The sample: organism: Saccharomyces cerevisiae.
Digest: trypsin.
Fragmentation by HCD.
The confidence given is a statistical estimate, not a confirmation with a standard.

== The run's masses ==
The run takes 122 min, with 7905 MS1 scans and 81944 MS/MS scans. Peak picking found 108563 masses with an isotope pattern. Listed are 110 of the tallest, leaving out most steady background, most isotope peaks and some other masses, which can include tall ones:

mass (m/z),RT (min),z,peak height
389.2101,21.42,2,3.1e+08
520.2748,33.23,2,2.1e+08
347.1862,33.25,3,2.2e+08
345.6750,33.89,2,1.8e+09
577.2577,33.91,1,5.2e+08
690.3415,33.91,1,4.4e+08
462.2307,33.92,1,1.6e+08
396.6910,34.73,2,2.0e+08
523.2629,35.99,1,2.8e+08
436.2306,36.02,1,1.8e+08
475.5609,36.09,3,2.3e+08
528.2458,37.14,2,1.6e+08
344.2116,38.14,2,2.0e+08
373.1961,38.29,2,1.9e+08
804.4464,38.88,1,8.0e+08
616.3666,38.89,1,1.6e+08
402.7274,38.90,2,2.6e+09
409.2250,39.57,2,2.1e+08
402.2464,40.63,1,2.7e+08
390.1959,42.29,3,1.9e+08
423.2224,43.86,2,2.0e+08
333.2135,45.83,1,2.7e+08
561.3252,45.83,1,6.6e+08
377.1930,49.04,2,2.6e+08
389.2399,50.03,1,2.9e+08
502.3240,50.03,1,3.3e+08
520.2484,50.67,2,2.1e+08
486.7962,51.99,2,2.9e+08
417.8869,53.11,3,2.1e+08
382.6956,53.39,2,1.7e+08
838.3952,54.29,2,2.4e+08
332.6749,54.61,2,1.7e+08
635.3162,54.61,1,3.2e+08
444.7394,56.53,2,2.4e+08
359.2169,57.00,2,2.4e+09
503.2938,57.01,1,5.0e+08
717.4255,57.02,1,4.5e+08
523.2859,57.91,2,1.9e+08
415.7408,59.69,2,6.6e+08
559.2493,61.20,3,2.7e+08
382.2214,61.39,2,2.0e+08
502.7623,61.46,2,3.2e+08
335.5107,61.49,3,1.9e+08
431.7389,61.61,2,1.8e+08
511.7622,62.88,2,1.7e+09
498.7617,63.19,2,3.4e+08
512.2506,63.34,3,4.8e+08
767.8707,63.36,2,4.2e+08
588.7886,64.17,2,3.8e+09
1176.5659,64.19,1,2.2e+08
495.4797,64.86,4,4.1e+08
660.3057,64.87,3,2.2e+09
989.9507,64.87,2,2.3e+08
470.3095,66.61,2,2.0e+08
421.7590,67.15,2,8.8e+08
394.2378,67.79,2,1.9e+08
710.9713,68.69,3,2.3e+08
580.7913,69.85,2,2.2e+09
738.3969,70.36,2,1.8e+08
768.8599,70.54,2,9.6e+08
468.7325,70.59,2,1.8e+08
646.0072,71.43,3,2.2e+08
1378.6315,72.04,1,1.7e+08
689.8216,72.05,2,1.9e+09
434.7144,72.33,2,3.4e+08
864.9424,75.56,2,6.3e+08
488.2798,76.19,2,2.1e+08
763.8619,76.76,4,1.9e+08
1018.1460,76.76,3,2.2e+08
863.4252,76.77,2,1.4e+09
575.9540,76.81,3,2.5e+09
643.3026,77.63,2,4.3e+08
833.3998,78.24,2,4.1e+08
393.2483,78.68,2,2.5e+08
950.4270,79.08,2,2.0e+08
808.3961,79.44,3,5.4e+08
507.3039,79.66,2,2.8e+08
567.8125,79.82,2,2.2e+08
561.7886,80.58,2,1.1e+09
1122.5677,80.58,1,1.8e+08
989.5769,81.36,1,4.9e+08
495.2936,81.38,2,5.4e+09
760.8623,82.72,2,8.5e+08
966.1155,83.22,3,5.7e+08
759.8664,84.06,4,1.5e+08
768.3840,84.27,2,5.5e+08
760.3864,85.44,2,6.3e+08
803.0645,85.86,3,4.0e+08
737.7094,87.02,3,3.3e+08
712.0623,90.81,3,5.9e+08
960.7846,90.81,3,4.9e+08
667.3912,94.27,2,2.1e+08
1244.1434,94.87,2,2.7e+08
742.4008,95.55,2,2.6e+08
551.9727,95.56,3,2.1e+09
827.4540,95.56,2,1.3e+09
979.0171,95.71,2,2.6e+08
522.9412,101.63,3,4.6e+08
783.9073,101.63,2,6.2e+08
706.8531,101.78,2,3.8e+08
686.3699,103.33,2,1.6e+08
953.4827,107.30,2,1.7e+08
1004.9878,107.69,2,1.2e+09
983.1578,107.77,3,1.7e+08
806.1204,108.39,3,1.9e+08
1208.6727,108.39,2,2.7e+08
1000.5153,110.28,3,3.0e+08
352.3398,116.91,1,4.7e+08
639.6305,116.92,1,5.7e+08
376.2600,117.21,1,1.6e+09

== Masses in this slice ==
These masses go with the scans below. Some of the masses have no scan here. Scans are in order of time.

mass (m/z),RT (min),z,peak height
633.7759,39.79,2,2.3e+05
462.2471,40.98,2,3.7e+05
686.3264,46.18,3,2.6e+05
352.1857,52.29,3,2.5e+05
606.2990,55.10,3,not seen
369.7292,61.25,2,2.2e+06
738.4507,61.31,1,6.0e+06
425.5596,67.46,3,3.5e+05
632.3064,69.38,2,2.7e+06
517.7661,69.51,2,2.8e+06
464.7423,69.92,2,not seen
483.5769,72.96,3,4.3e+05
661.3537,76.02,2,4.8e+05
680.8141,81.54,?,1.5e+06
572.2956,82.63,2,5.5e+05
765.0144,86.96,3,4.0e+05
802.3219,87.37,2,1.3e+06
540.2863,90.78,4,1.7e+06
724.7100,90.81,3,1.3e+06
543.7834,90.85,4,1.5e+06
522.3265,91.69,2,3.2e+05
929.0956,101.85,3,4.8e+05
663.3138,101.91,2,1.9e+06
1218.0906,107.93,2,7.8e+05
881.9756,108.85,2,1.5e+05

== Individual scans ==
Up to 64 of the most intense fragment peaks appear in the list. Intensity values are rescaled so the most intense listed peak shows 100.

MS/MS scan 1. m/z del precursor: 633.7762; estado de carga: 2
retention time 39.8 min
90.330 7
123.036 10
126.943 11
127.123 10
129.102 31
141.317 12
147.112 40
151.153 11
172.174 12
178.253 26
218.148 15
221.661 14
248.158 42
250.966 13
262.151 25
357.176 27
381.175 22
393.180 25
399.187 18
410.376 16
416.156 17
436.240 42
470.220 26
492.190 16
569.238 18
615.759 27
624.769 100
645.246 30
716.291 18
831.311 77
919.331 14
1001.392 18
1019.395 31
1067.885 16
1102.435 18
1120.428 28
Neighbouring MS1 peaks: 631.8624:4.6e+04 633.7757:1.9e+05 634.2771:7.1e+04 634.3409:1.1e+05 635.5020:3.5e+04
Candidate: ERDEDADSTTK (prob. 0.99)
Identified fragments: y1 (147.112), y2 (248.158), y4 (436.240), b5 (645.246), b6 (716.291), b7 (831.311), b7++ (416.156), b9 (1019.395), b10 (1120.428), y1-H2O (129.102), b9-H2O (1001.392), b10-H2O (1102.435), precursor-H2O++ (624.769)

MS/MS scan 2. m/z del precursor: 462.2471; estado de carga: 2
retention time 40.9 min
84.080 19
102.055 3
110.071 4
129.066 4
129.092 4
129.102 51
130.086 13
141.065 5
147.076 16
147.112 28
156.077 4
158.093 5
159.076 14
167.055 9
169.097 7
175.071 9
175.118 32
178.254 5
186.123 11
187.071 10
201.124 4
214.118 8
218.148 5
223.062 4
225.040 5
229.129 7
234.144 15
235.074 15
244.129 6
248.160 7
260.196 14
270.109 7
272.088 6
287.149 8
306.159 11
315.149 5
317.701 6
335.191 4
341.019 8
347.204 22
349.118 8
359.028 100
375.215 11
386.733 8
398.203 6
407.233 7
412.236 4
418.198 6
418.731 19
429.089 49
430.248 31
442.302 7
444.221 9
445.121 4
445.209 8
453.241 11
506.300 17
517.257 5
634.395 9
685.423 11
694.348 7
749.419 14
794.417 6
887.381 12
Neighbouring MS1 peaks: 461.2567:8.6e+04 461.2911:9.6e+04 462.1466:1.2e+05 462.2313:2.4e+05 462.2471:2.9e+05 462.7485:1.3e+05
Candidate: SSDKVM(ox)LK (prob. 0.99)
Identified fragments: y1 (147.112), y2 (260.196), y3 (407.233), y4 (506.300), y5 (634.395), y5++ (317.701), y6 (749.419), y6++ (375.215), y7++ (418.731), b2 (175.071), b5 (517.257), y1-H2O (129.102), y1-NH3 (130.086), y4-CH4SO (442.302), y6-CH4SO (685.423), y7-CH4SO++ (386.733), b3-H2O (272.088), a2 (147.076), precursor-CH4SO++ (430.248), precursor-H2O++ (453.241), K-NH3 immonium (84.080)

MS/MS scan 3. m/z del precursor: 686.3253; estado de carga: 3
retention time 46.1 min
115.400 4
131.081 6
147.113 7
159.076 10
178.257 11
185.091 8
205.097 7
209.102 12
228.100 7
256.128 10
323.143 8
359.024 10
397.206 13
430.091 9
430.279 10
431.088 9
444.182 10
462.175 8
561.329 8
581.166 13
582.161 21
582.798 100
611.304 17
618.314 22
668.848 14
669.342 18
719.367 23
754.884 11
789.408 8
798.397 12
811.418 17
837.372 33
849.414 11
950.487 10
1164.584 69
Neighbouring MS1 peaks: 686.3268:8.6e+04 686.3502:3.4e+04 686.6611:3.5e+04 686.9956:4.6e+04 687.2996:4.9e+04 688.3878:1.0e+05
Candidate: GTSDTSATTAPGAQTVHNQGR (prob. 0.90)
Identified fragments: y5 (611.304), y7 (811.418), y11 (1164.584), y11++ (582.798), y12++ (618.314), y13++ (668.848), y14++ (719.367), y15++ (754.884), y16++ (798.397), b2 (159.076), b5 (462.175), y7-H2O++ (397.206), y16-H2O++ (789.408), b3-H2O (228.100), a2 (131.081)

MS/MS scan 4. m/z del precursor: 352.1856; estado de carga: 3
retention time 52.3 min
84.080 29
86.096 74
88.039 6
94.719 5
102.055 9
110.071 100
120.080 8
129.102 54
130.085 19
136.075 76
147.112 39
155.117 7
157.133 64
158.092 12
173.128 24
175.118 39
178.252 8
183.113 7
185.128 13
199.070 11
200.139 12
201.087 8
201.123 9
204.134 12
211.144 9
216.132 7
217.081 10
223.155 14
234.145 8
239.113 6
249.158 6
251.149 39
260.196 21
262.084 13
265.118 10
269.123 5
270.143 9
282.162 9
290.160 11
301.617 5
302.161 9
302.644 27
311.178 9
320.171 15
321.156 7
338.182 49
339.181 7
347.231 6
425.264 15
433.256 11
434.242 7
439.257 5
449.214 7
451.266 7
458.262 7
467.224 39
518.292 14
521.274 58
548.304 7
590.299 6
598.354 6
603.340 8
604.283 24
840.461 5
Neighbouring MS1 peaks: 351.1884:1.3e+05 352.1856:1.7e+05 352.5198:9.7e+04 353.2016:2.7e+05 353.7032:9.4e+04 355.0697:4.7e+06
Candidate: HLSIHEYR (prob. 0.98)
Identified fragments: y1 (175.118), y3 (467.224), y4 (604.283), y4++ (302.644), b2 (251.149), b3 (338.182), b4 (451.266), y1-NH3 (158.092), y2-NH3 (321.156), y3-H2O (449.214), b3-H2O (320.171), b4-H2O (433.256), a2 (223.155), LS-CO internal (173.128), LS-H2O internal (183.113), LS internal (201.123), L/I immonium (86.096), E immonium (102.055), H immonium (110.071), Y immonium (136.075)

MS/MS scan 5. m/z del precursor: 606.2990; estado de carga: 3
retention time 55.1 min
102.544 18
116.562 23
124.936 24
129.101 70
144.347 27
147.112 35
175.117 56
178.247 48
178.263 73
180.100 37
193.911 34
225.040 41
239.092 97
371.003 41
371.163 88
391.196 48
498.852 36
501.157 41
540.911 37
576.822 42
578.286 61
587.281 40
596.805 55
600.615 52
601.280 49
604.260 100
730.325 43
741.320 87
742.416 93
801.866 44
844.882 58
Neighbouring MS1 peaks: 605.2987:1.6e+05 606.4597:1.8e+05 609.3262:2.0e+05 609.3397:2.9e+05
Candidate: KSEKDEFVLHGENER (prob. 0.90)
Identified fragments: y1 (175.117), y5 (604.260), y6 (741.320), y6++ (371.163), y14++ (844.882), precursor-NH3+++ (600.615)

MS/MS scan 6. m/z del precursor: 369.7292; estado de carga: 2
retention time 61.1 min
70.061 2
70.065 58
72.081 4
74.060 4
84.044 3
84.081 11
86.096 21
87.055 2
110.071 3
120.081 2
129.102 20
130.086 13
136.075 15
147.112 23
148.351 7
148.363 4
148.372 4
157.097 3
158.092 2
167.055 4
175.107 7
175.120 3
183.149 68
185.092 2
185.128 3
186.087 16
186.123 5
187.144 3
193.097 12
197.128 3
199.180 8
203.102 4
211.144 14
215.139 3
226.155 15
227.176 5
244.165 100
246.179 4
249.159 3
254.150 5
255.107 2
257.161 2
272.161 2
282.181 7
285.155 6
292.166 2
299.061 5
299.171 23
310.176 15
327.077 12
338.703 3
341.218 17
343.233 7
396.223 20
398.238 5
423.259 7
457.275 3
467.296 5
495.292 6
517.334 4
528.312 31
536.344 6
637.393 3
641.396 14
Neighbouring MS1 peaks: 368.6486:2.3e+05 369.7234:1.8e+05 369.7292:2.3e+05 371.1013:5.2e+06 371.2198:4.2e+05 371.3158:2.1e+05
Candidate: PIANVPK (prob. 0.99)
Identified fragments: y1 (147.112), y2 (244.165), y3 (343.233), y4 (457.275), y5 (528.312), y6 (641.396), b2 (211.144), b3 (282.181), b4 (396.223), b5 (495.292), y1-H2O (129.102), y1-NH3 (130.086), y2-H2O (226.155), a2 (183.149), a5 (467.296), AN-CO internal (158.092), IA internal (185.128), AN internal (186.087), VP internal (197.128), ANV internal (285.155), IAN internal (299.171), IANV internal (398.238), P immonium (70.065), V immonium (72.081), K-NH3 immonium (84.081), L/I immonium (86.096), N immonium (87.055)

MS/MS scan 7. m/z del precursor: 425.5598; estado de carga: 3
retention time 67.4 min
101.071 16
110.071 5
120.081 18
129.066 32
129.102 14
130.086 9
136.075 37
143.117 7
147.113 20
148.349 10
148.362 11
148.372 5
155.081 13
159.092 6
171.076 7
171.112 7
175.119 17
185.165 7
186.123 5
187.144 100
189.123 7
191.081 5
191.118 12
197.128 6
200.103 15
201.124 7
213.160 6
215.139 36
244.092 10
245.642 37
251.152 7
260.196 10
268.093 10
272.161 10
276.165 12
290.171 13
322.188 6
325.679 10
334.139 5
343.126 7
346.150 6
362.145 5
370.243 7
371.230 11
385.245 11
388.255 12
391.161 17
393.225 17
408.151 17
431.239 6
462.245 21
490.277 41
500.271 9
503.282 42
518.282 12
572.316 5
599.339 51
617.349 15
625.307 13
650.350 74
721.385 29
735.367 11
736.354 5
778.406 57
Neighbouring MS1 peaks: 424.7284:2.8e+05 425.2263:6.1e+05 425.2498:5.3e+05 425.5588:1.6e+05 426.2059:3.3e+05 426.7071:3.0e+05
Candidate: VLHTAQYWTR (prob. 0.99)
Identified fragments: y1 (175.119), y2 (276.165), y3 (462.245), y4 (625.307), b2 (213.160), b6 (650.350), b6++ (325.679), y5-H2O (735.367), y5-NH3 (736.354), a2 (185.165), Q immonium (101.071), H immonium (110.071), Y immonium (136.075), W immonium (159.092)
Likely interfering peptide: AGAFDQLK, 2+, precursor 425.23. Ions: b2 (129.066), y1 (147.113), b3 (200.103), y2 (260.196), y3 (388.255), y4 (503.282), y6 (721.385), y7 (778.406)

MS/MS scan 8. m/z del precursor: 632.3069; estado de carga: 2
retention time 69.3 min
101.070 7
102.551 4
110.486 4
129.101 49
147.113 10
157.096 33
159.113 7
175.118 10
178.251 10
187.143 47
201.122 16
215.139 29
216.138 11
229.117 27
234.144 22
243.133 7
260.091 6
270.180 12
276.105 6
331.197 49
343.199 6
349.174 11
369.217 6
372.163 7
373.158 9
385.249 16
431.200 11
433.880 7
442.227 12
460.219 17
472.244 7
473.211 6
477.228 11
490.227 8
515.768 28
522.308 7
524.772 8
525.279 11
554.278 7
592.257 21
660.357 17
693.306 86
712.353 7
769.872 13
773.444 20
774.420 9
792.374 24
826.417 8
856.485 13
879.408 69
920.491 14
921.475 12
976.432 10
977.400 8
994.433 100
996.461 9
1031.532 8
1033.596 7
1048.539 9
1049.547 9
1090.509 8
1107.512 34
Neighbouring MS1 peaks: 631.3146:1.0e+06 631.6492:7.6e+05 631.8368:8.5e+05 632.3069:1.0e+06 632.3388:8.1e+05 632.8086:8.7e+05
Candidate: GVLDSVTDQDSK (prob. 0.99)
Identified fragments: y1 (147.113), y2 (234.144), y3 (349.174), y4 (477.228), y5 (592.257), y6 (693.306), y7 (792.374), y8 (879.408), y9 (994.433), y10 (1107.512), b2 (157.096), b3 (270.180), b5 (472.244), y2-H2O (216.138), y8-H2O++ (431.200), y9-H2O (976.432), y9-NH3 (977.400), y10-NH3 (1090.509), a2 (129.101), VT internal (201.122), LD internal (229.117), Q immonium (101.070)

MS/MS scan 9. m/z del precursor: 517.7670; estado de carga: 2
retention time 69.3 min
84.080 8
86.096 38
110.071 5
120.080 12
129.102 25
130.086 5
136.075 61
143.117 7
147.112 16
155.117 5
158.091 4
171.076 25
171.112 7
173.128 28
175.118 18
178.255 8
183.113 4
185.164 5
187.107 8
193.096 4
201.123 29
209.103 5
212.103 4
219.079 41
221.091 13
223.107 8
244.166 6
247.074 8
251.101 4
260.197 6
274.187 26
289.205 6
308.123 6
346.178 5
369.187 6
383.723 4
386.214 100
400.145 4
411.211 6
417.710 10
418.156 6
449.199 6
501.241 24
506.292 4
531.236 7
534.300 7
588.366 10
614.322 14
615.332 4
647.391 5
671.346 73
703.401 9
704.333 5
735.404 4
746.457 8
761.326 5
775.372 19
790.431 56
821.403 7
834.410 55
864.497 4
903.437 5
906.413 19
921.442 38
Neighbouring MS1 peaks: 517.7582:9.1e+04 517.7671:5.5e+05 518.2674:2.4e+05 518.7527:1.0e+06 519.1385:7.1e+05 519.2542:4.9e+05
Candidate: LSYGLDPNR (prob. 0.99)
Identified fragments: y1 (175.118), y3 (386.214), y4 (501.241), y5 (614.322), y6 (671.346), y7 (834.410), y7++ (417.710), y8 (921.442), b2 (201.123), y1-NH3 (158.091), y3-NH3 (369.187), y8-H2O (903.437), b2-H2O (183.113), b3-H2O (346.178), a2 (173.128), GL-CO internal (143.117), GL internal (171.112), YG-CO internal (193.096), PN internal (212.103), YG internal (221.091), SY-CO internal (223.107), SY internal (251.101), SYG internal (308.123), L/I immonium (86.096), Y immonium (136.075)

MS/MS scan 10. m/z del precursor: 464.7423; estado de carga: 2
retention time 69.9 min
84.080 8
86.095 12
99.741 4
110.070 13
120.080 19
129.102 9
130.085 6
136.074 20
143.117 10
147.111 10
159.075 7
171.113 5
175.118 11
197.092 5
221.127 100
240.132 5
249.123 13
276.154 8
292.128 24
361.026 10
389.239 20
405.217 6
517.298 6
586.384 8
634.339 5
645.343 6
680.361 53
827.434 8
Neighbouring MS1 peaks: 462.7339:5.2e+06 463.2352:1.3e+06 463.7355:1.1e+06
Candidate: TFYQIEK (prob. 0.99)
Identified fragments: y1 (147.111), y2 (276.154), y3 (389.239), y4 (517.298), y5 (680.361), y6 (827.434), b2 (249.123), y1-H2O (129.102), y1-NH3 (130.085), y6-H2O++ (405.217), a2 (221.127), YQ internal (292.128), K-NH3 immonium (84.080), L/I immonium (86.095), F immonium (120.080), Y immonium (136.074)

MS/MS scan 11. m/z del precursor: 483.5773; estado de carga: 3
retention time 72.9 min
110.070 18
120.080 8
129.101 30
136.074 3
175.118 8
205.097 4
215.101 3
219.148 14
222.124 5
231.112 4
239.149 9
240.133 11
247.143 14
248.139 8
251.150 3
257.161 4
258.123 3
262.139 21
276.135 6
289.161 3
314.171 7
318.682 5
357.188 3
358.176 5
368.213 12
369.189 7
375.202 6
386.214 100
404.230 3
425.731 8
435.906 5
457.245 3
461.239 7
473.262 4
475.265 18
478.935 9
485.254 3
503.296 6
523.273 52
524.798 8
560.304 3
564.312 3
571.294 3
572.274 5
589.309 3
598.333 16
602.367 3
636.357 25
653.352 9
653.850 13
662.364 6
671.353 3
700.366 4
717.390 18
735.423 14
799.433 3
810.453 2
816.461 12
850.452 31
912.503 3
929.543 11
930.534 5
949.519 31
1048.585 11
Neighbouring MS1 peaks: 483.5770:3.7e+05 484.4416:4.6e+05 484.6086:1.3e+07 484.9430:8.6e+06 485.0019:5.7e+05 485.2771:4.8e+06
Candidate: none found

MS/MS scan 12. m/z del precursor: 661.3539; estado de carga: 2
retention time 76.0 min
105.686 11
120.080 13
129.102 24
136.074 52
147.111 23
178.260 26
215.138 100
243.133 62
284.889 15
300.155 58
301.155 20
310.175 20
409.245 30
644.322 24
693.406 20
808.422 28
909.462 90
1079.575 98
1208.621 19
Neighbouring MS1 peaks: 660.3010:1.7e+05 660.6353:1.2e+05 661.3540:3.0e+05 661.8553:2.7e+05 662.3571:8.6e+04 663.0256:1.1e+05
Candidate: IEGLTDNAVVYK (prob. 0.99)
Identified fragments: y1 (147.111), y2 (310.175), y3 (409.245), y6 (693.406), y7 (808.422), y8 (909.462), y10 (1079.575), y11 (1208.621), b2 (243.133), b3 (300.155), y1-H2O (129.102), a2 (215.138), Y immonium (136.074)

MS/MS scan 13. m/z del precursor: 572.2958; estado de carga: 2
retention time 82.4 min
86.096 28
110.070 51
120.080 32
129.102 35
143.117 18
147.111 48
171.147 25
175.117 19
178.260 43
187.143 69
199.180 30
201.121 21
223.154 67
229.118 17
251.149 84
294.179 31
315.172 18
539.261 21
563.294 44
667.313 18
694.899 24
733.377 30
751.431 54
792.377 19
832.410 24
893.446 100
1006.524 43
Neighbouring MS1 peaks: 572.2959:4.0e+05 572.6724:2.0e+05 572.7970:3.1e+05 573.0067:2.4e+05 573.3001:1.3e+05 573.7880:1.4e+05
Candidate: HLTSYFTFK (prob. 0.98)
Identified fragments: y1 (147.111), y2 (294.179), y6 (792.377), y7 (893.446), y8 (1006.524), b2 (251.149), y1-H2O (129.102), b7-H2O (832.410), a2 (223.154), precursor-H2O++ (563.294), L/I immonium (86.096), H immonium (110.070), F immonium (120.080)

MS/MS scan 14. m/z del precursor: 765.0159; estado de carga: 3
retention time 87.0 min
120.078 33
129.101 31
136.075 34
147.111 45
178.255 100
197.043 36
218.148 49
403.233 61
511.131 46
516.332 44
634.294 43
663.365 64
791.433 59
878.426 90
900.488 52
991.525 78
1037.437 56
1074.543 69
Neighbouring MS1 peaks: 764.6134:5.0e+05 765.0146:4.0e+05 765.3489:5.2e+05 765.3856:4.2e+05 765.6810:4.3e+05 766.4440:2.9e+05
Candidate: no confident match

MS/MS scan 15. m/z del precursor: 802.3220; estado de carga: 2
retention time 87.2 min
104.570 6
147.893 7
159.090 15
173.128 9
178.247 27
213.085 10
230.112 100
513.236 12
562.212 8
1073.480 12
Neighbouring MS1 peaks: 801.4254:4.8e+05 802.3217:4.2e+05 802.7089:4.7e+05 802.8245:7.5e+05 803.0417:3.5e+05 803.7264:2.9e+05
Candidate: DGPM(ox)SYYNFGPEPN (prob. 0.60)
Identified fragments: y2 (230.112), y5 (513.236), y2-NH3 (213.085)

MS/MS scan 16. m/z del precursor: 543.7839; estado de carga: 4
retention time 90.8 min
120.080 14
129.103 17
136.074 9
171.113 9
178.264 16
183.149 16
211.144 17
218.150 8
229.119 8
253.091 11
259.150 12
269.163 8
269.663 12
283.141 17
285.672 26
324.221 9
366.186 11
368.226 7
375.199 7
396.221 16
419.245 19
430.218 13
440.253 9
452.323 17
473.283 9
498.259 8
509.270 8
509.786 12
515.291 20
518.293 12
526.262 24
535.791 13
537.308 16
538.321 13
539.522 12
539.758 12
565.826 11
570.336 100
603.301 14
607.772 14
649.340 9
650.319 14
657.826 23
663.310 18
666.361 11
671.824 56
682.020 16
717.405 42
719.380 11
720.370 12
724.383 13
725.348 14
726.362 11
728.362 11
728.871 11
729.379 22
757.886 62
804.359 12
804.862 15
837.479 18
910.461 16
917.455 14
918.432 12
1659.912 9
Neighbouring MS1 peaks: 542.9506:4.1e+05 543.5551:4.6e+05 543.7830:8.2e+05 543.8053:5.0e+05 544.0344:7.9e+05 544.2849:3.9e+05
Candidate: KPILISAAEEDHIFPANLR with a calcium ion in place of two protons (+37.947 Da); the site is not settled (prob. 0.90)
Identified fragments: y4 (473.283), y5 (570.336), y5++ (285.672), y6 (717.405), y14++ (804.359), b4 (452.323), b12++ (671.824), b13++ (728.362), b4-NH3++ (218.150), b12-NH3++ (663.310), precursor-NH3++++ (539.522), PAN internal (283.141), PANL internal (396.221), F immonium (120.080), y14++ M+1 (804.862)

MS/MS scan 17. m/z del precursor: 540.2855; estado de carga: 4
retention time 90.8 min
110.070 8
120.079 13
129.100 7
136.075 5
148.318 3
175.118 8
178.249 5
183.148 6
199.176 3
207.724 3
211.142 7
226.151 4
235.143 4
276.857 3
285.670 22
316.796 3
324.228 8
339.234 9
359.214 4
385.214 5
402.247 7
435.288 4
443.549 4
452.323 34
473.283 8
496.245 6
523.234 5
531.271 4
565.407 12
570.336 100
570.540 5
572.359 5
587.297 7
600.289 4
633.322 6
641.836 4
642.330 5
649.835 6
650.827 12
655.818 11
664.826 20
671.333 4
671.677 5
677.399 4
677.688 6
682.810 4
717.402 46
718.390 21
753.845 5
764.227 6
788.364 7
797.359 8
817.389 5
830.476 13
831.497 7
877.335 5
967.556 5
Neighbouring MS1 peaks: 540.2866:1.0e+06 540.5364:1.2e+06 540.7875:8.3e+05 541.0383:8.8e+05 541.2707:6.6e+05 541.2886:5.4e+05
Compared with scan 16, the neutral mass is about 13.99 Da lighter. Shared peaks include that scan's b4, y4, y5, y5++ and y6. Shifted by that mass, divided by the ion's charge: scan 16's b12++ to 664.826, y14++ to 797.359.
Candidate: KPILISAAEEDHIFPANLR + an aluminium ion in place of three protons (+23.958 Da) (site open) (prob. 0.90)
Identified fragments: y1 (175.118), y3 (402.247), y4 (473.283), y5 (570.336), y5++ (285.670), y6 (717.402), y7 (830.476), y8 (967.556), y11++ (682.810), y13++ (753.845), y14++ (797.359), b2 (226.151), b3 (339.234), b4 (452.323), b5 (565.407), b12++ (664.826), b12+++ (443.549), y3-NH3 (385.214), y14-H2O++ (788.364), b4-NH3 (435.288), b11-H2O++ (587.297), b12-H2O++ (655.818), PI-CO internal (183.148), PI internal (211.142), PIL internal (324.228), H immonium (110.070), F immonium (120.079)

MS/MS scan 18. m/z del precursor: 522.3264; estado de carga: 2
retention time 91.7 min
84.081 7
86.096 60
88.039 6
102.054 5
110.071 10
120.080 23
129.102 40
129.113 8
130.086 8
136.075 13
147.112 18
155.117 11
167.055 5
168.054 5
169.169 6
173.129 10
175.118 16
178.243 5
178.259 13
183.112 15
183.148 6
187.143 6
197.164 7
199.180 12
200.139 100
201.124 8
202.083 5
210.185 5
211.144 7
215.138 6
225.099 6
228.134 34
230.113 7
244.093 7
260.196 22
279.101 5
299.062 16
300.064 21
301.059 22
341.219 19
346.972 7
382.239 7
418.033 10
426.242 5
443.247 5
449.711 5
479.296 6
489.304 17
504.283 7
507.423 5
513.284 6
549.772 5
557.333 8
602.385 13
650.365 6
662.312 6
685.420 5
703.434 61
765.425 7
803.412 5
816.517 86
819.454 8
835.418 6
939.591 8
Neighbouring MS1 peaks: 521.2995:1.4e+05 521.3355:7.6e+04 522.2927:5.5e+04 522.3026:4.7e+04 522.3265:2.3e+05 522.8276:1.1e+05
Candidate: NLLTLTQIK (prob. 0.99)
Identified fragments: y1 (147.112), y2 (260.196), y4 (489.304), y5 (602.385), y6 (703.434), y7 (816.517), b2 (228.134), b3 (341.219), y1-H2O (129.102), y1-NH3 (130.086), y6-H2O (685.420), a2 (200.139), LT-CO internal (187.143), LT internal (215.138), TQ internal (230.113), K-NH3 immonium (84.081), L/I immonium (86.096)

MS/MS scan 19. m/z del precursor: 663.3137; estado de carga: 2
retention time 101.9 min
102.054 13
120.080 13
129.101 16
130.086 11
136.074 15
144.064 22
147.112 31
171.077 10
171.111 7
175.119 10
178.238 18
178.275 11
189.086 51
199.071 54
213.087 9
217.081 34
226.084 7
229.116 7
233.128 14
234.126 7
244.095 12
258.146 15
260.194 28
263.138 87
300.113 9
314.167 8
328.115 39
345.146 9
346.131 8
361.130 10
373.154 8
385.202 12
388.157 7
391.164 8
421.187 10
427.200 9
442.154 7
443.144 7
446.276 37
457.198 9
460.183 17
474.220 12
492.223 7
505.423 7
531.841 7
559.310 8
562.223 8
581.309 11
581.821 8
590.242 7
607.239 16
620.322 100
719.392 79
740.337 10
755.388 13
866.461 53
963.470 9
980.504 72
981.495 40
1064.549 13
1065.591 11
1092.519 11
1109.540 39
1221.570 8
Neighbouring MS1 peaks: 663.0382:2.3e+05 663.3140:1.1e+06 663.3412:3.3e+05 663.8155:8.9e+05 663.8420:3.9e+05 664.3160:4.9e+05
Candidate: DTENFVC[+71.0371]WLK (prob. 0.90)
Identified fragments: y1 (147.112), y2 (260.194), y3 (446.276), y4 (620.322), y5 (719.392), y6 (866.461), y7 (980.504), y8 (1109.540), b2 (217.081), b3 (346.131), b5 (607.239), y1-H2O (129.101), y1-NH3 (130.086), y7-NH3 (963.470), y8-NH3 (1092.519), b2-H2O (199.071), b3-H2O (328.115), b4-H2O (442.154), b4-NH3 (443.144), a2 (189.086), C[+71.0371]W internal (361.130), ENF internal (391.164), FVC[+71.0371] internal (421.187), C[+71.0371]WL internal (474.220), E immonium (102.054), F immonium (120.080)

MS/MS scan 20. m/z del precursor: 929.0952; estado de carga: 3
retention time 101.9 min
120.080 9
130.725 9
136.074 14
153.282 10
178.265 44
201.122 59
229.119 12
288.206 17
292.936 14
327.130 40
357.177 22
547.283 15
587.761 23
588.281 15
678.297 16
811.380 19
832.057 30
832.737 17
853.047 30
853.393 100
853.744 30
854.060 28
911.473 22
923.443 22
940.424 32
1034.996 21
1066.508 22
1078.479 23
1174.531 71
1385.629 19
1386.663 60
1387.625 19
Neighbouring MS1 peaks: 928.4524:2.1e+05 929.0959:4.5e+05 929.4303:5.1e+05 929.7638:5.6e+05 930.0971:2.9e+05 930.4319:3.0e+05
Candidate: DIPNDVHDFIGQM(ox)LPHEYYFYR (prob. 0.60)
Identified fragments: y5 (811.380), y6 (940.424), y8 (1174.531), y8++ (587.761), y16++ (1066.508), b2 (229.119), b16++ (923.443), a2 (201.122), PND internal (327.130), F immonium (120.080), Y immonium (136.074)

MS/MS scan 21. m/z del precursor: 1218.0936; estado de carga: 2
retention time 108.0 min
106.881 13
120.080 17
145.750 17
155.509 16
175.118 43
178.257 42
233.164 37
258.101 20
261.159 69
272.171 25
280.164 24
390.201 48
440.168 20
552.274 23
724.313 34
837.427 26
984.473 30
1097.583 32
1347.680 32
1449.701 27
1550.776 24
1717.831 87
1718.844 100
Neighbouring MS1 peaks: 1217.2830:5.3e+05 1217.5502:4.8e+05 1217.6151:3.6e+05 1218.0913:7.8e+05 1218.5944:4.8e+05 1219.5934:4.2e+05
Candidate: LFEVGGDPATTSYLFLGDYVDR (prob. 0.90)
Identified fragments: y1 (175.118), y4 (552.274), y6 (724.313), y8 (984.473), y15 (1717.831), b2 (261.159), b3 (390.201), a2 (233.164), F immonium (120.080), y15 M+1 (1718.844)

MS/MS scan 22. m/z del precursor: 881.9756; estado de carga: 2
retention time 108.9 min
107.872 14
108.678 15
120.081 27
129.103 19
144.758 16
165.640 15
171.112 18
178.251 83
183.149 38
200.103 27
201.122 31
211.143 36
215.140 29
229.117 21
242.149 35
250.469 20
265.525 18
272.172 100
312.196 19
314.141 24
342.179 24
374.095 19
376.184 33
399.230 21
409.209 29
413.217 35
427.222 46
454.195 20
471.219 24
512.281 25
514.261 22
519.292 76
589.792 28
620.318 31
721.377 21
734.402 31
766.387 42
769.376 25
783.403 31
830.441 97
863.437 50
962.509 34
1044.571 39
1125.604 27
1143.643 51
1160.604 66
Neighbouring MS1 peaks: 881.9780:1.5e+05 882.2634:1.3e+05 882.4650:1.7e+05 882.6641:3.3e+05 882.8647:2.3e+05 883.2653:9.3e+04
Candidate: EVFMLVTLPDVPGAFK (prob. 0.90)
Identified fragments: y5 (519.292), y8 (830.441), y10 (1044.571), y11 (1143.643), b2 (229.117), b3 (376.184), b5 (620.318), y1-H2O (129.103), a2 (201.122), PDVP internal (409.209), TLPD internal (427.222), F immonium (120.081)

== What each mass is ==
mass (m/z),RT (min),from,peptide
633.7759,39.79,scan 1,ERDEDADSTTK
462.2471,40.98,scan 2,SSDKVM(ox)LK
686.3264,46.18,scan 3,GTSDTSATTAPGAQTVHNQGR
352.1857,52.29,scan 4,HLSIHEYR
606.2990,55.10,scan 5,KSEKDEFVLHGENER
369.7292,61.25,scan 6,PIANVPK
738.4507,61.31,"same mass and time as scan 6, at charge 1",PIANVPK
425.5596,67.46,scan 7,VLHTAQYWTR
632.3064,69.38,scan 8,GVLDSVTDQDSK
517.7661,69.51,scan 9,LSYGLDPNR
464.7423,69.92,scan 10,TFYQIEK
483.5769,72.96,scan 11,unassigned
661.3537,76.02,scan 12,IEGLTDNAVVYK
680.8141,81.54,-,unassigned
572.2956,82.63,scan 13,HLTSYFTFK
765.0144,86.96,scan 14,unassigned
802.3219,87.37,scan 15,DGPM(ox)SYYNFGPEPN (uncertain)
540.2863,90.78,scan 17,"KPILISAAEEDHIFPANLR plus an aluminium ion in place of three protons (+23.958 Da), site not determined"
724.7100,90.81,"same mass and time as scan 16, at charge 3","KPILISAAEEDHIFPANLR plus a calcium ion in place of two protons (+37.947 Da), site not determined"
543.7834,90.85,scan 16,KPILISAAEEDHIFPANLR with a calcium ion in place of two protons (+37.947 Da) (unlocalised)
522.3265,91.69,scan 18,NLLTLTQIK
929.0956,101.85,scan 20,DIPNDVHDFIGQM(ox)LPHEYYFYR (uncertain)
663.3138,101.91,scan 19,DTENFVC[+71.0371]WLK
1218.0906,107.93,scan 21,LFEVGGDPATTSYLFLGDYVDR
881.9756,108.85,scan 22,EVFMLVTLPDVPGAFK